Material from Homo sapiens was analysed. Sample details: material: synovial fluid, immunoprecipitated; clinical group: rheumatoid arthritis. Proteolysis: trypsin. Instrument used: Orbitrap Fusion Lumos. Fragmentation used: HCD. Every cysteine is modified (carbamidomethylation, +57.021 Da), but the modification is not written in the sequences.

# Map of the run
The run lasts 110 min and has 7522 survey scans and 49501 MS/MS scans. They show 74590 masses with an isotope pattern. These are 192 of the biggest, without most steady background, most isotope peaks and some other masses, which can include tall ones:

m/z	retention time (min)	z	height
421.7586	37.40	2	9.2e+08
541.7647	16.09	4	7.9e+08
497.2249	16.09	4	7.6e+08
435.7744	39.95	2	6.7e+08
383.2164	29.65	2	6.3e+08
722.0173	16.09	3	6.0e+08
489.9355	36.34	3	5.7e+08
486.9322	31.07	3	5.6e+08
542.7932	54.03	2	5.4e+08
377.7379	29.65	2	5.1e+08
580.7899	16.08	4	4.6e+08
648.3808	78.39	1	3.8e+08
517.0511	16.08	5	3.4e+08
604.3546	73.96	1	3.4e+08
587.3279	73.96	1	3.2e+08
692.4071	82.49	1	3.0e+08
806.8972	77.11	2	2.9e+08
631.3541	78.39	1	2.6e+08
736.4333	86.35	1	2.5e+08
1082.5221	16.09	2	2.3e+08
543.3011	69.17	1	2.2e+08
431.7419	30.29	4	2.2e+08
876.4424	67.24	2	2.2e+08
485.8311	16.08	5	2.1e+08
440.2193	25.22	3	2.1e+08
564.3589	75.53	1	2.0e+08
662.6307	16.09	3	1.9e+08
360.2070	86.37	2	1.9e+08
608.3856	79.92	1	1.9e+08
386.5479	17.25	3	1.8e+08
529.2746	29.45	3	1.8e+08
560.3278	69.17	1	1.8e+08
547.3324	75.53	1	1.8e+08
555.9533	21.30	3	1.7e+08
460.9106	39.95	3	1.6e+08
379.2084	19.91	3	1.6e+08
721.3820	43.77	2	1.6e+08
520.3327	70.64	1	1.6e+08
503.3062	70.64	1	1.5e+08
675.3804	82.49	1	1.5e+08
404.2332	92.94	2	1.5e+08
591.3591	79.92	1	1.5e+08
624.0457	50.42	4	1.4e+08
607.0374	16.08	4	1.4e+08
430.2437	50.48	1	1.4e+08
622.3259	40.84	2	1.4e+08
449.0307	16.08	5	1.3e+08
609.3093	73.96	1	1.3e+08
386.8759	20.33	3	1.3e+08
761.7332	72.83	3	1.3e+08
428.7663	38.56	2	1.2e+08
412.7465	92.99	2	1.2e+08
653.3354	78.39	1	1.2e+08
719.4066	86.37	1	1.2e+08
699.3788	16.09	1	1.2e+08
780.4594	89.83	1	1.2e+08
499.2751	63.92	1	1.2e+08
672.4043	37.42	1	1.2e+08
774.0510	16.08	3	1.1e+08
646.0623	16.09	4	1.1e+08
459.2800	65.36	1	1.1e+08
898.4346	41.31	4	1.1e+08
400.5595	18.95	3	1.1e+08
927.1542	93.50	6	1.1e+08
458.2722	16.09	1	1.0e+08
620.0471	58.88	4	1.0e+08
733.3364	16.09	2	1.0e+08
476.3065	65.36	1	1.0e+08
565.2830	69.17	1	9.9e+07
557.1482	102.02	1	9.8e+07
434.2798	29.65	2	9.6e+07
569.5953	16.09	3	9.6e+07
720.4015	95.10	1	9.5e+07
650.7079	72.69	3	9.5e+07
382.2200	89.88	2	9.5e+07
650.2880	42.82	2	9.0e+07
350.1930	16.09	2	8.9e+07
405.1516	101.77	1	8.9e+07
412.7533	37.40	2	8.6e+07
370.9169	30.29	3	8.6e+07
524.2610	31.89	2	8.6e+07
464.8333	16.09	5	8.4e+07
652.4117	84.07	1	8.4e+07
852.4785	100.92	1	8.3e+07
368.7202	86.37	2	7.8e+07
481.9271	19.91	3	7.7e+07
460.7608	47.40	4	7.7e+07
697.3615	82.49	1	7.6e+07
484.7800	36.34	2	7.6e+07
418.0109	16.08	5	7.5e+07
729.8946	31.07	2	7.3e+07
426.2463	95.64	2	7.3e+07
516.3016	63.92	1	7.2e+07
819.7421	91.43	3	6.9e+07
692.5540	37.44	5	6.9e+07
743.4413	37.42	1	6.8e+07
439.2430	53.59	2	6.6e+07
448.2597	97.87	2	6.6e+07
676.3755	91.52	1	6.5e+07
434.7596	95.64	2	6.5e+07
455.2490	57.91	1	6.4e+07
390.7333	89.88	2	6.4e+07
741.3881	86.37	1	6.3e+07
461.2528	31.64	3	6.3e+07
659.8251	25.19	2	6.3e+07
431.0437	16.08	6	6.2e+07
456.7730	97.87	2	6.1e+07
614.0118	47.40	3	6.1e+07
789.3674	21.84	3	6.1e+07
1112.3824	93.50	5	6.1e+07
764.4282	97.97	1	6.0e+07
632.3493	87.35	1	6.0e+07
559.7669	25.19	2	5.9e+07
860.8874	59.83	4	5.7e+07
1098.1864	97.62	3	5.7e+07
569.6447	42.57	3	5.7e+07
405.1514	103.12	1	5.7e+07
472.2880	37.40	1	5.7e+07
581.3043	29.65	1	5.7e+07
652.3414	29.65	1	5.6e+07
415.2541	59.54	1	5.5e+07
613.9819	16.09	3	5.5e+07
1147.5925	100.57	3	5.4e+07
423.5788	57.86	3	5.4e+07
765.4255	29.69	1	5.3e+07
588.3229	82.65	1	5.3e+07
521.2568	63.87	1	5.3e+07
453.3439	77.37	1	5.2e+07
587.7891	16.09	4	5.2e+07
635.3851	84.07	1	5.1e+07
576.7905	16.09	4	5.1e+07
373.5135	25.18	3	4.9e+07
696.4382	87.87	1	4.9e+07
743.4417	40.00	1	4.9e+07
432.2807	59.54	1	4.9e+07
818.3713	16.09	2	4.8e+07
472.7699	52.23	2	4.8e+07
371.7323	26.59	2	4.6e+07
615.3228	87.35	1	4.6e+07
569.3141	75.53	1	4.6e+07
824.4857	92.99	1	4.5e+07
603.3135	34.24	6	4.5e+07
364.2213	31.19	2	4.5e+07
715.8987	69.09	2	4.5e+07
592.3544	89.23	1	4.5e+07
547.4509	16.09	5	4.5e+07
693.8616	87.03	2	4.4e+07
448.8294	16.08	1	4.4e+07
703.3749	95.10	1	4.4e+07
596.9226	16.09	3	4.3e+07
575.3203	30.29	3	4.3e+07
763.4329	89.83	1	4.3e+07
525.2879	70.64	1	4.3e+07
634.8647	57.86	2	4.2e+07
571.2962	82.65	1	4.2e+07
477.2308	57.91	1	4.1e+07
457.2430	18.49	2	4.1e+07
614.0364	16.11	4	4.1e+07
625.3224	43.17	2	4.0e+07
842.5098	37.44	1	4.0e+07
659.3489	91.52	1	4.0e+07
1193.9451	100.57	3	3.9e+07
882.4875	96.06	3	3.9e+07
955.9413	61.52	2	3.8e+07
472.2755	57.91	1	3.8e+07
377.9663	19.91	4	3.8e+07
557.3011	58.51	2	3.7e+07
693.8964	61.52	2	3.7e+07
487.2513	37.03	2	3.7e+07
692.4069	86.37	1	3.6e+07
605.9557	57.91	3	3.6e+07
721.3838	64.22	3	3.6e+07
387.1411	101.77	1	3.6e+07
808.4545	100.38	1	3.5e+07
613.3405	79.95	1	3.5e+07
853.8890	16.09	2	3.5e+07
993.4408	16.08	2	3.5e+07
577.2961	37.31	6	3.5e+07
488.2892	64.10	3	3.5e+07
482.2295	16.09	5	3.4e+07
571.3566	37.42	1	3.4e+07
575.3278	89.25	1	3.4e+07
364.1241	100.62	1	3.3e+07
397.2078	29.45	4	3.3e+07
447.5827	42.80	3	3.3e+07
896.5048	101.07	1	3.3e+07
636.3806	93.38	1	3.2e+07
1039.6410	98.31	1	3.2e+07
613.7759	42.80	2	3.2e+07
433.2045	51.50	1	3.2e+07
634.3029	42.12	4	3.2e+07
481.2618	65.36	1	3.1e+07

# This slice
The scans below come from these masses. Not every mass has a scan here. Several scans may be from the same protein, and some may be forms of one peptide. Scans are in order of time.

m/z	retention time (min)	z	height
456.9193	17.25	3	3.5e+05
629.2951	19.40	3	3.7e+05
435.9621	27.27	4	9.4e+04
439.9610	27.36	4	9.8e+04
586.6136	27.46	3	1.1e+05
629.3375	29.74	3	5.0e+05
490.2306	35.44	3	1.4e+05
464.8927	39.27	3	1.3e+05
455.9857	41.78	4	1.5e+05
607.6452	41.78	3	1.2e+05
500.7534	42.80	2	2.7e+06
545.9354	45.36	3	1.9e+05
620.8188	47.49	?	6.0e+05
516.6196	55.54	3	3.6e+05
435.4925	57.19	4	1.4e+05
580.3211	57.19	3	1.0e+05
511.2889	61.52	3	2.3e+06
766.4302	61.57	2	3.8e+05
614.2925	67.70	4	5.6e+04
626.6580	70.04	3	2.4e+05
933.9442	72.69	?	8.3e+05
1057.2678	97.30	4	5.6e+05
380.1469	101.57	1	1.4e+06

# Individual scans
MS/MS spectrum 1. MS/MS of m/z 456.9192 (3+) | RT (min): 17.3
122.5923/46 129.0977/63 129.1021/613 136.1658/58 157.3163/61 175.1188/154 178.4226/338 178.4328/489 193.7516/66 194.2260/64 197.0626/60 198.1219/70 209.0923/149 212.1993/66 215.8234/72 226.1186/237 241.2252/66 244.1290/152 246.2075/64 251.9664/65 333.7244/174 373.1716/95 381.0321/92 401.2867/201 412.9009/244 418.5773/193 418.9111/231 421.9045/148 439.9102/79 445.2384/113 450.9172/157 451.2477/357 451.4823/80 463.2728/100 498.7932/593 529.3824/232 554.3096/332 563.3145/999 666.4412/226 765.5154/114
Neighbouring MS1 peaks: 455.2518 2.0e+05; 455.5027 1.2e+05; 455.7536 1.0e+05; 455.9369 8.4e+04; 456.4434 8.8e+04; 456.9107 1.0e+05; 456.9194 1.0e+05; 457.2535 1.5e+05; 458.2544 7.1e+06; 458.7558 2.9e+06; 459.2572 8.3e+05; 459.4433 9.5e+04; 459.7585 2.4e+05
Potential peptides:
1) DKEACVHKILR - 99%
From: Serotransferrin (TF, P02787)
What each peak is: 175.1188 is y1, 226.1186 is b2-H2O, 244.1290 is b2, 333.7244 is y5^2+, 373.1716 is b3, 401.2867 is y3, 418.5773 is y10^3+, 418.9111 is y10^3+ 13C, 450.9172 is parent-H2O^3+, 451.2477 is parent-NH3^3+, 463.2728 is y7^2+, 498.7932 is y8^2+, 529.3824 is y4, 554.3096 is y9-H2O^2+, 563.3145 is y9^2+, 666.4412 is y5, 765.5154 is y6

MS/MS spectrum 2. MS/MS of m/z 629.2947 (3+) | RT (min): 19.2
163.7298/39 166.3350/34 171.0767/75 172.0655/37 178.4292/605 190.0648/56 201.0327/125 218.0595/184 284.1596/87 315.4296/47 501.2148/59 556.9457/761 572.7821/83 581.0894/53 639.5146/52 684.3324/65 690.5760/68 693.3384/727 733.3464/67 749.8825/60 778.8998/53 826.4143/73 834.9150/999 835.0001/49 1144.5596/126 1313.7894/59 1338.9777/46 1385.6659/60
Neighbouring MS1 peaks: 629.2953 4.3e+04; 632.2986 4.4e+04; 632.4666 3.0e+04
Potential peptides:
1) GCP[Oxidation]GLP[Oxidation]GAP[Oxidation]GP[Oxidation]KGEAGTNGK - 40%
2) other - 60%
From: Ficolin-2 (FCN2, Q15485), if the peptide is right
What each peak is: 171.0767 is P[Oxidation]G internal, 190.0648 is a2, 218.0595 is b2, 284.1596 is P[Oxidation]GL internal, 501.2148 is b5, 556.9457 is y18^3+, 572.7821 is y12^2+, 684.3324 is y15-H2O^2+, 693.3384 is y15^2+, 733.3464 is y8, 749.8825 is y16^2+, 834.9150 is y18^2+, 1144.5596 is y12, 1385.6659 is y15

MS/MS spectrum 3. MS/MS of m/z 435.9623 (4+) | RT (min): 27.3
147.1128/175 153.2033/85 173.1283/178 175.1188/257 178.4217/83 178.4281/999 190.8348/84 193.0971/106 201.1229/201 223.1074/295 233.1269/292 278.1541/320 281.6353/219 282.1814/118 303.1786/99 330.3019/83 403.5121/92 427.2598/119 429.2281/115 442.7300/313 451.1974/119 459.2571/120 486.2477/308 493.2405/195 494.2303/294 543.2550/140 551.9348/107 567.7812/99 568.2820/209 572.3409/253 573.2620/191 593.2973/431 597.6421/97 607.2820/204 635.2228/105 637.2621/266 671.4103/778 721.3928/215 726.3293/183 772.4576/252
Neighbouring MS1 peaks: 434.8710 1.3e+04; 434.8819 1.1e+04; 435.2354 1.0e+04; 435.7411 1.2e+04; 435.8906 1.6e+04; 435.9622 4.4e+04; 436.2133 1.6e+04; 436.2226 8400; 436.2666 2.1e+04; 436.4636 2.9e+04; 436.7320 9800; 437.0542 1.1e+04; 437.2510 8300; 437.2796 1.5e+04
Potential peptides:
1) SGKGYNYSYKVSEMK - 99%
From: Ficolin-2 (FCN2, Q15485)
What each peak is: 147.1128 is y1, 278.1541 is y2, 442.7300 is y7^2+, 486.2477 is y8^2+, 493.2405 is b5, 494.2303 is y4, 551.9348 is y14^3+, 567.7812 is y9^2+, 593.2973 is y5, 607.2820 is b6, 721.3928 is y6, 726.3293 is y12-NH3^2+

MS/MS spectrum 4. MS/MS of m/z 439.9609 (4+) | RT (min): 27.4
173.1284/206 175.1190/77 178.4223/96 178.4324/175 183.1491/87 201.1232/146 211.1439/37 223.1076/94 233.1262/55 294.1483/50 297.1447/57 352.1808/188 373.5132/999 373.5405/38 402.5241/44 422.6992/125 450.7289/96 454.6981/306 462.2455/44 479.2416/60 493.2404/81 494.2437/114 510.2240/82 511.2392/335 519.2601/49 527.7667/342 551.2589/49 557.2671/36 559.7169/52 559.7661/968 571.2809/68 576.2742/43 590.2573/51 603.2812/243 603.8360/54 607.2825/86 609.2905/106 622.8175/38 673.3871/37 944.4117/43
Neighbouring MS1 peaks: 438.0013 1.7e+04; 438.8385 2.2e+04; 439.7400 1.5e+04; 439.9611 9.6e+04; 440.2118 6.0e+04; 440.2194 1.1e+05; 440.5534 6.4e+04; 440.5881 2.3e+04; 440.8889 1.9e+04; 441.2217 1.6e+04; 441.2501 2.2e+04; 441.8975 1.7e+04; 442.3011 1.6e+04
Against scan 3, this peptide measures about 15.99 Da heavier. The peaks in common include that scan's b5 and b6. Moved by the same mass, divided by the ion's charge: that scan's y2 to 294.1483, y4 to 510.2240, y5 to 609.2905, y7^2+ to 450.7289, y8^2+ to 494.2437.
Potential peptides:
1) SGKGYNYSYKVSEM[Oxidation]K - 90%
From: Ficolin-2 (FCN2, Q15485)
What each peak is: 294.1483 is y2, 450.7289 is y7^2+, 462.2455 is y8-CH4SO^2+, 493.2404 is b5, 494.2437 is y8^2+, 510.2240 is y4, 557.2671 is y14^3+, 590.2573 is b6-NH3, 607.2825 is b6, 609.2905 is y5, 673.3871 is y6-CH4SO

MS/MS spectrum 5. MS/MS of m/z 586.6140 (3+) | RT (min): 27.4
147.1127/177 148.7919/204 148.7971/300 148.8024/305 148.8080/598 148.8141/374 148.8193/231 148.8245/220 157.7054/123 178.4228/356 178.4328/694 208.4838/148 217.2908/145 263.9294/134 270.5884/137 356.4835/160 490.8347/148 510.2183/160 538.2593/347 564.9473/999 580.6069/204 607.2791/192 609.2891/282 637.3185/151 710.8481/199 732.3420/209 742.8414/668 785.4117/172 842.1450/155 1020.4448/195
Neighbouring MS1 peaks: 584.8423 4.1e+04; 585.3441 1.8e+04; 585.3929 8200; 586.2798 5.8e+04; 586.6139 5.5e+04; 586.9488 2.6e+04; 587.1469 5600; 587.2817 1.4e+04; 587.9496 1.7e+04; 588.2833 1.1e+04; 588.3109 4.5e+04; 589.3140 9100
Potential peptides:
1) SGKGYNYSYKVSEM[Oxidation]K isolated at M+1 - 99%
From: Ficolin-2 (FCN2, Q15485)
What each peak is: 147.1127 is y1, 510.2183 is y4, 538.2593 is y13^3+, 564.9473 is parent-CH4SO^3+, 580.6069 is parent-NH3^3+, 607.2791 is b6, 609.2891 is y5, 732.3420 is b13^2+, 742.8414 is y12^2+, 1020.4448 is b9

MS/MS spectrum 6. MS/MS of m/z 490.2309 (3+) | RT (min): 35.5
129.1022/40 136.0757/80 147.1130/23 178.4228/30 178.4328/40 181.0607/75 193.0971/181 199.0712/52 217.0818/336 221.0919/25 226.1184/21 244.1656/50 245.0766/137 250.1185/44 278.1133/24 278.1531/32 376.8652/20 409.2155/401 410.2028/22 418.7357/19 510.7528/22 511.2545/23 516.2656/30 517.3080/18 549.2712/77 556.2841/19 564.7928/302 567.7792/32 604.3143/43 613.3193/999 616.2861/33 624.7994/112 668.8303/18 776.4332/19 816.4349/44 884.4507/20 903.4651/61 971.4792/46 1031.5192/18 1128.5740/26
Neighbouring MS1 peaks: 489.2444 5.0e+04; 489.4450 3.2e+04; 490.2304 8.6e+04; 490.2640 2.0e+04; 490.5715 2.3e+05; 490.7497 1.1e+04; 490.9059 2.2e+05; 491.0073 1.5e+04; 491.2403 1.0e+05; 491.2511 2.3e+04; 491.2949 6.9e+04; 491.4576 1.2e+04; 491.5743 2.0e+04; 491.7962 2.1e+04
Relative to scan 3, the neutral mass is about 272.15 Da lighter. Shared peaks include scan 3's y1, y2 and y9^2+. Shifted by that mass: that scan's b5 to 221.0919 (b2 here).
Potential peptides:
1) GYNYSYKVSEMK - 99%
From: Ficolin-2 (FCN2, Q15485)
What each peak is: 129.1022 is y1-H2O, 136.0757 is Imm-Y, 147.1130 is y1, 193.0971 is a2, 221.0919 is b2, 278.1531 is y2, 567.7792 is y9^2+, 616.2861 is y10-NH3^2+, 624.7994 is y10^2+, 884.4507 is y7, 971.4792 is y8

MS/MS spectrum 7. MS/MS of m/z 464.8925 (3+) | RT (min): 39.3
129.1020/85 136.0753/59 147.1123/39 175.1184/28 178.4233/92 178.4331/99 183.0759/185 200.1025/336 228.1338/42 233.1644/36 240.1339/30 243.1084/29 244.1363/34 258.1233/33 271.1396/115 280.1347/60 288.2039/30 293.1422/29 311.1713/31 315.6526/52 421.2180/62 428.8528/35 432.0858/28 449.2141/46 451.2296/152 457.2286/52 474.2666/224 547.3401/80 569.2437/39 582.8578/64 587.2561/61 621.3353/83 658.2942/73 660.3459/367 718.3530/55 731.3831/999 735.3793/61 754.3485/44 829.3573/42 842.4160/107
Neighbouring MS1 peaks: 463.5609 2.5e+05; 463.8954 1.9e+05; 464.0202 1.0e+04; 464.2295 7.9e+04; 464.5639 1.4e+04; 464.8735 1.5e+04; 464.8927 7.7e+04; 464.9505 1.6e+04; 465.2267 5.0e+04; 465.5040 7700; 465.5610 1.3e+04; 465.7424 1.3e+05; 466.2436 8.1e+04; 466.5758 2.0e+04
Potential peptides:
1) GTHGSFANGINW[Trp->Kynurenin]K - 85%
2) other - 15%
From: Ficolin-2 (FCN2, Q15485)
What each peak is: 129.1020 is y1-H2O, 147.1123 is y1, 311.1713 is y5^2+, 451.2296 is y3, 569.2437 is b6-H2O, 587.2561 is b6, 621.3353 is y5, 658.2942 is b7, 718.3530 is y6-NH3, 735.3793 is y6, 829.3573 is b9

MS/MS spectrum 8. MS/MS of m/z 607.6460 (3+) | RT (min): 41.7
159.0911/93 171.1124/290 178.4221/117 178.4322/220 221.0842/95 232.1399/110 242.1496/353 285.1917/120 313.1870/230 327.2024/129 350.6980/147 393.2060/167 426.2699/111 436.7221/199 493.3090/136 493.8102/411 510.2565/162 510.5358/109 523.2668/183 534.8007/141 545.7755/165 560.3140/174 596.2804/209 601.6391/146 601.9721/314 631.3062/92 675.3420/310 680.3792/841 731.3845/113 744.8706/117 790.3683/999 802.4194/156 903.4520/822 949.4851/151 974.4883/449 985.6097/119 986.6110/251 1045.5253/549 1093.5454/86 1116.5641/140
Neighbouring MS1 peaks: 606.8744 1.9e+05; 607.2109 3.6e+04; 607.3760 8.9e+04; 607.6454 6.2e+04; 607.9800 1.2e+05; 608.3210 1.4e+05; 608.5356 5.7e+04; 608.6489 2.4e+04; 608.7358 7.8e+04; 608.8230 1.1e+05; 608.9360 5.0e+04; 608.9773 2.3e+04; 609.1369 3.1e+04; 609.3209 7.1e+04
Potential peptides:
1) YLRGTHGSFANGINWK - 90%
From: Ficolin-2 (FCN2, Q15485)
What each peak is: 159.0911 is Imm-W, 393.2060 is b7^2+, 436.7221 is b8^2+, 510.2565 is b9^2+, 545.7755 is b10^2+, 560.3140 is y4, 601.6391 is parent-H2O^3+, 601.9721 is parent-NH3^3+, 631.3062 is b12^2+, 731.3845 is y6, 744.8706 is b14^2+, 802.4194 is y7, 949.4851 is y8, 1093.5454 is y10

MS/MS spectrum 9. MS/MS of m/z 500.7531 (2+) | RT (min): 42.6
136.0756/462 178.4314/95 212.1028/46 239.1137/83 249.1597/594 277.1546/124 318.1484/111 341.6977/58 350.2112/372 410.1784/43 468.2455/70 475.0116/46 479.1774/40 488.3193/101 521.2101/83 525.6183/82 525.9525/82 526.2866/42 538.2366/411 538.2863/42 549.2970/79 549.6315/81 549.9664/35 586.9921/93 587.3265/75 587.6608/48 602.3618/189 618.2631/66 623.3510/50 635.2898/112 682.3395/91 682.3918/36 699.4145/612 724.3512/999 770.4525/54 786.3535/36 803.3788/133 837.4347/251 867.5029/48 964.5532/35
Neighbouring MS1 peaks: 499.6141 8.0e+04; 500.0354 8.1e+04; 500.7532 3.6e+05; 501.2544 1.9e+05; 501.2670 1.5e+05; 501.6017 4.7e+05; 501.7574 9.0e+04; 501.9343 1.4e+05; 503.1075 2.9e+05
Potential peptides:
1) YLGEEYVK - 90%
From: Serotransferrin (TF, P02787)
What each peak is: 136.0756 is Imm-Y, 249.1597 is a2, 277.1546 is b2, 479.1774 is GEEY internal, 538.2863 is y4, 724.3512 is y6, 837.4347 is y7

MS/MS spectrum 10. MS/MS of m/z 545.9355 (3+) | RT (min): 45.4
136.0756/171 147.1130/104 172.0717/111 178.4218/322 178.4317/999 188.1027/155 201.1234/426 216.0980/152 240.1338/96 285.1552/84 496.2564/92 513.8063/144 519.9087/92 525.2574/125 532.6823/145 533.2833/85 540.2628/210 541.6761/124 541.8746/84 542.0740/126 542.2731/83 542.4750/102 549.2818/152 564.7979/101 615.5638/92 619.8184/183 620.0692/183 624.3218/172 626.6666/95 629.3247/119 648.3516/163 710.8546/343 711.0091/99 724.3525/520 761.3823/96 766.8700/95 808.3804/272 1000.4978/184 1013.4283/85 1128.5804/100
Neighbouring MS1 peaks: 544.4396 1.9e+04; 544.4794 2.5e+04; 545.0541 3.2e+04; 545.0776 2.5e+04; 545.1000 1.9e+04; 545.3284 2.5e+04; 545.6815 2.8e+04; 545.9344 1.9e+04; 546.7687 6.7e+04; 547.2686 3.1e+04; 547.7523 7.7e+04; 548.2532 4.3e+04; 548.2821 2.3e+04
Potential peptides:
1) NTYEKYLGEEYVK - 99%
From: Serotransferrin (TF, P02787)
What each peak is: 136.0756 is Imm-Y, 147.1130 is y1, 188.1027 is a2, 216.0980 is b2, 540.2628 is parent-NH3^3+, 564.7979 is y9^2+, 629.3247 is y10^2+, 710.8546 is y11^2+, 724.3525 is y6, 761.3823 is y12^2+, 1000.4978 is y8, 1128.5804 is y9

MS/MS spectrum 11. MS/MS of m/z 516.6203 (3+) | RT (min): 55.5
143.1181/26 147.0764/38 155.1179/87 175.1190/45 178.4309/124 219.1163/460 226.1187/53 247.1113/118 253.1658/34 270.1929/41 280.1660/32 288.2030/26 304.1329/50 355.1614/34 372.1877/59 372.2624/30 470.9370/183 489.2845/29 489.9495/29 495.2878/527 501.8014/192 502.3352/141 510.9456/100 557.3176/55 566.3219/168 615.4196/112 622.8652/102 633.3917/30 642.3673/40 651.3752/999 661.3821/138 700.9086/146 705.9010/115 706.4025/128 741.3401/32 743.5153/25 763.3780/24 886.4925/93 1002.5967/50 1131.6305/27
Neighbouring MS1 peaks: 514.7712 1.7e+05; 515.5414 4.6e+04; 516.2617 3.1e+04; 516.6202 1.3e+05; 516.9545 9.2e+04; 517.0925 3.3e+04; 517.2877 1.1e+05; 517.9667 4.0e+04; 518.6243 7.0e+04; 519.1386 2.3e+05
Potential peptides:
1) M[Oxidation]VGLEGSDKLTILR - 99%
From: Ficolin-2 (FCN2, Q15485)
What each peak is: 175.1190 is y1, 219.1163 is a2, 247.1113 is b2, 270.1929 is y2-H2O, 288.2030 is y2, 304.1329 is b3, 372.2624 is y6^2+, 495.2878 is parent-CH4SO^3+, 501.8014 is y9^2+, 502.3352 is y4, 510.9456 is parent-NH3^3+, 557.3176 is y10-H2O^2+, 566.3219 is y10^2+, 615.4196 is y5, 622.8652 is y11^2+, 642.3673 is y12-H2O^2+, 651.3752 is y12^2+, 700.9086 is y13^2+, 741.3401 is b8-CH4SO, 743.5153 is y6, 1002.5967 is y9, 1131.6305 is y10

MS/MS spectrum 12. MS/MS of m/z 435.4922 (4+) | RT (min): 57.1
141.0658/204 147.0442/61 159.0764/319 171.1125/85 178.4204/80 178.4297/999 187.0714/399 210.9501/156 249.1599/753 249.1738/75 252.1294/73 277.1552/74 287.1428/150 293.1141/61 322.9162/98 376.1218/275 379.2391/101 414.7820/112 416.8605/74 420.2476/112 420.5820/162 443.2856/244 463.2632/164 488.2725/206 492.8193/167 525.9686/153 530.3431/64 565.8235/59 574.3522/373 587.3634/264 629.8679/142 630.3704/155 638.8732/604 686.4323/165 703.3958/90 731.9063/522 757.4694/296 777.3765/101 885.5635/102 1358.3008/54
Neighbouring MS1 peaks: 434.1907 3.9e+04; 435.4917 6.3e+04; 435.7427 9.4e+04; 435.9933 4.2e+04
Potential peptides:
1) YLGEEYVKAVGNLRK - 99%
From: Serotransferrin (TF, P02787)
What each peak is: 159.0764 is GE-CO internal, 171.1125 is LG internal, 187.0714 is GE internal, 249.1599 is a2, 277.1552 is b2, 293.1141 is EY internal, 379.2391 is y7^2+, 443.2856 is y8^2+, 488.2725 is y13^3+, 492.8193 is y9^2+, 525.9686 is y14^3+, 530.3431 is y4, 574.3522 is y10^2+, 587.3634 is y5, 629.8679 is y11-H2O^2+, 630.3704 is y11-H2O^2+ 13C, 638.8732 is y11^2+, 686.4323 is y6, 703.3958 is y12^2+, 731.9063 is y13^2+, 757.4694 is y7, 885.5635 is y8

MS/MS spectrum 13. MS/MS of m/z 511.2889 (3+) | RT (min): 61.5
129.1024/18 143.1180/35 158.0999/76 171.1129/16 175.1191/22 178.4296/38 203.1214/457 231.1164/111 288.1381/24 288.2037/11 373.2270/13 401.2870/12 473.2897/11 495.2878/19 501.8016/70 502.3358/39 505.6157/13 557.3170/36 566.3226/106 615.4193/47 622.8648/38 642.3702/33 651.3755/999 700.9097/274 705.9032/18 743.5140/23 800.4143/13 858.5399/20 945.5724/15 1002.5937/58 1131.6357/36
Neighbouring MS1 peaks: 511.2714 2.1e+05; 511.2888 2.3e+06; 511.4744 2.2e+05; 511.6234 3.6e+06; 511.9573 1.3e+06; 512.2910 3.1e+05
Against scan 11, the neutral mass is about 15.99 Da lighter. The peaks in common include that scan's y6, y9, y9^2+, y10, y10^2+, y11^2+, y12^2+ and y13^2+. Shifted by that mass: that scan's b2 to 231.1164, b3 to 288.1381.
Potential peptides:
1) MVGLEGSDKLTILR - 99%
From: Ficolin-2 (FCN2, Q15485)
What each peak is: 143.1180 is GL-CO internal, 171.1129 is GL internal, 175.1191 is y1, 203.1214 is a2, 231.1164 is b2, 288.1381 is b3, 288.2037 is y2, 401.2870 is y3, 473.2897 is y8^2+, 501.8016 is y9^2+, 502.3358 is y4, 505.6157 is parent-NH3^3+, 557.3170 is y10-H2O^2+, 566.3226 is y10^2+, 615.4193 is y5, 622.8648 is y11^2+, 642.3702 is y12-H2O^2+, 651.3755 is y12^2+, 700.9097 is y13^2+, 743.5140 is y6, 858.5399 is y7, 945.5724 is y8, 1002.5937 is y9, 1131.6357 is y10

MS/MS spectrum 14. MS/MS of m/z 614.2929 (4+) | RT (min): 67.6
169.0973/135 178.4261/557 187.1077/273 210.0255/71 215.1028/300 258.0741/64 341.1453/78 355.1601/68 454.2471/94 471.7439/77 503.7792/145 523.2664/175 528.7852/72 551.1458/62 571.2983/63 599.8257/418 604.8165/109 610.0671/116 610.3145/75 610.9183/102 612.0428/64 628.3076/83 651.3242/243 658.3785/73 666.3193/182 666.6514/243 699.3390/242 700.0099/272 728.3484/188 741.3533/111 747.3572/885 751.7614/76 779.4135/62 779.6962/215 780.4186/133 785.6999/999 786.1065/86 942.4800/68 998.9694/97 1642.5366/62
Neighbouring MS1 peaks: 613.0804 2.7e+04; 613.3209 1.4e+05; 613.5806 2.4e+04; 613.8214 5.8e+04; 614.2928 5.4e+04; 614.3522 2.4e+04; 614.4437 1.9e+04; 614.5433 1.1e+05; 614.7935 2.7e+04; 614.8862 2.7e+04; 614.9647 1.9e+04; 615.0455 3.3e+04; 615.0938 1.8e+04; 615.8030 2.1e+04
Potential peptides:
1) VDGSVDFYRDWATYKQGFGSR - 90%
From: Ficolin-2 (FCN2, Q15485)
What each peak is: 187.1077 is a2, 215.1028 is b2, 341.1453 is b4-H2O, 471.7439 is y8^2+, 523.2664 is y5, 651.3242 is y6, 666.3193 is y16^3+, 666.6514 is y16^3+ 13C, 699.3390 is y17^3+, 728.3484 is y18^3+, 747.3572 is y19^3+, 779.4135 is y7, 785.6999 is y20^3+, 942.4800 is y8, 998.9694 is y16^2+

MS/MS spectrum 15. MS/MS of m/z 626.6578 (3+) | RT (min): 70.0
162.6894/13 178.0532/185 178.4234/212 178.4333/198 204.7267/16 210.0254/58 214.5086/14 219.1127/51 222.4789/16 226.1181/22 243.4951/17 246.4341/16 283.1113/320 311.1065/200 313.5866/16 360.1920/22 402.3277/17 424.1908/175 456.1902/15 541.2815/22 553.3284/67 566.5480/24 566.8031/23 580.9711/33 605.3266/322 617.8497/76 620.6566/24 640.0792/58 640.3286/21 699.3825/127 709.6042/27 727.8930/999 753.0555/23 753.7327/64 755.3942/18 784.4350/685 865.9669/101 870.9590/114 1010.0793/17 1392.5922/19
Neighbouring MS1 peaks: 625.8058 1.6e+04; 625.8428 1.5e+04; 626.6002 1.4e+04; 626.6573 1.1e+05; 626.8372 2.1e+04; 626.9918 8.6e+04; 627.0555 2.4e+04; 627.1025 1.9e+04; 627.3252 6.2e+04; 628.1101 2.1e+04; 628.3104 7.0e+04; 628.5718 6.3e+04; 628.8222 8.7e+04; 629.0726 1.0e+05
Potential peptides:
1) M[Oxidation]YLGYEYVTAIRNLR - 90%
From: Serotransferrin (TF, P02787)
What each peak is: 283.1113 is a2, 311.1065 is b2, 360.1920 is b3-CH4SO, 424.1908 is b3, 553.3284 is y9^2+, 605.3266 is parent-CH4SO^3+, 617.8497 is y10^2+, 620.6566 is parent-H2O^3+, 699.3825 is y11^2+, 727.8930 is y12^2+, 784.4350 is y13^2+, 865.9669 is y14^2+

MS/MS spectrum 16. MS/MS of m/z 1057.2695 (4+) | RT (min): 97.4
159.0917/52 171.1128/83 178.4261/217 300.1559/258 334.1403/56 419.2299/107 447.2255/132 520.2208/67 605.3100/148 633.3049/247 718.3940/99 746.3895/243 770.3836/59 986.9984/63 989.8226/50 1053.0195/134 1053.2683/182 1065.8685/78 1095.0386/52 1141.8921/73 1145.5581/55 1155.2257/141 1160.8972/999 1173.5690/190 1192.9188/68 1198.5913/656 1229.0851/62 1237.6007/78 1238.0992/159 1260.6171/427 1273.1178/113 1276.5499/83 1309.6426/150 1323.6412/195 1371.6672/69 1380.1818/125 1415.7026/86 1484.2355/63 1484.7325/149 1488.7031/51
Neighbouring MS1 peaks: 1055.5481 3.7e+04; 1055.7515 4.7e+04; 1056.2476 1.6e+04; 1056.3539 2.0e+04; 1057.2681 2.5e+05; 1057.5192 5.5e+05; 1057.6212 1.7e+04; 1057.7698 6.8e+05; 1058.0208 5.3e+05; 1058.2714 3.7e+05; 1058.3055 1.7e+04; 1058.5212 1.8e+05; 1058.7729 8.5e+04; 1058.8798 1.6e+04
Potential peptides:
1) LGEFWLGNDNIHALTAQGTSELRVDLVDFEDNYQFAK - 90%
From: Ficolin-2 (FCN2, Q15485)
What each peak is: 159.0917 is Imm-W, 171.1128 is b2, 300.1559 is b3, 334.1403 is GEF internal, 419.2299 is a4, 447.2255 is b4, 520.2208 is GEFW internal, 605.3100 is a5, 633.3049 is b5, 718.3940 is a6, 746.3895 is b6, 770.3836 is y6, 989.8226 is y26^3+, 1053.0195 is parent-NH3^4+, 1053.2683 is parent-NH3^4+ 13C, 1141.8921 is y30^3+, 1160.8972 is y31^3+, 1173.5690 is y20^2+, 1198.5913 is y32^3+, 1229.0851 is y21-NH3^2+, 1237.6007 is y21^2+, 1238.0992 is y21^2+ 13C, 1260.6171 is y33^3+, 1273.1178 is y22^2+, 1276.5499 is y10, 1309.6426 is y34^3+, 1323.6412 is y23^2+, 1371.6672 is y36^3+, 1380.1818 is y24^2+, 1415.7026 is y25^2+, 1484.2355 is y26^2+, 1484.7325 is y26^2+ 13C, 1488.7031 is y12

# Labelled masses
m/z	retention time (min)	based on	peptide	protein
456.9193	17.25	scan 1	DKEACVHKILR	TF
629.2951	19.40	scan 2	GCP[Oxidation]GLP[Oxidation]GAP[Oxidation]GP[Oxidation]KGEAGTNGK (only a guess)	FCN2, if the peptide is right
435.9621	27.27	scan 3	SGKGYNYSYKVSEMK	FCN2
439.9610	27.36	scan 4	SGKGYNYSYKVSEM[Oxidation]K	FCN2
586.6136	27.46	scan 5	SGKGYNYSYKVSEM[Oxidation]K isolated at M+1	FCN2
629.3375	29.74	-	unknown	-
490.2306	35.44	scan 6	GYNYSYKVSEMK	FCN2
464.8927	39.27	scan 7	GTHGSFANGINW[Trp->Kynurenin]K	FCN2
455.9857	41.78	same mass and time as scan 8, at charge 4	YLRGTHGSFANGINWK	FCN2
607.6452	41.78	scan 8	YLRGTHGSFANGINWK	FCN2
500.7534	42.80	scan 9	YLGEEYVK	TF
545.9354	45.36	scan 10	NTYEKYLGEEYVK	TF
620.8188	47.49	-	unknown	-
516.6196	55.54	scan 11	M[Oxidation]VGLEGSDKLTILR	FCN2
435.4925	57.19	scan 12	YLGEEYVKAVGNLRK	TF
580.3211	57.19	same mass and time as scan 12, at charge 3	YLGEEYVKAVGNLRK	TF
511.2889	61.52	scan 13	MVGLEGSDKLTILR	FCN2
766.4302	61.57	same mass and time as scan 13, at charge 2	MVGLEGSDKLTILR	FCN2
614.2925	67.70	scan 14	VDGSVDFYRDWATYKQGFGSR	FCN2
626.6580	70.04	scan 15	M[Oxidation]YLGYEYVTAIRNLR	TF
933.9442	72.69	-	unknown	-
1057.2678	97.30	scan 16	LGEFWLGNDNIHALTAQGTSELRVDLVDFEDNYQFAK	FCN2
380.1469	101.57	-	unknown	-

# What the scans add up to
- Scans 1, 9, 10, 12 and 15: 5 peptides of Serotransferrin (TF, P02787). These scans cover residues 332-346, 611-621 and 664-683 of its 698 residues.
- Scans 3, 4, 5, 6, 7, 8, 11, 13, 14 and 16: 7 peptides of Ficolin-2 (FCN2, Q15485). These scans cover residues 37-50, 149-206 and 279-309 of its 313 residues. Scan 2 may belong here too.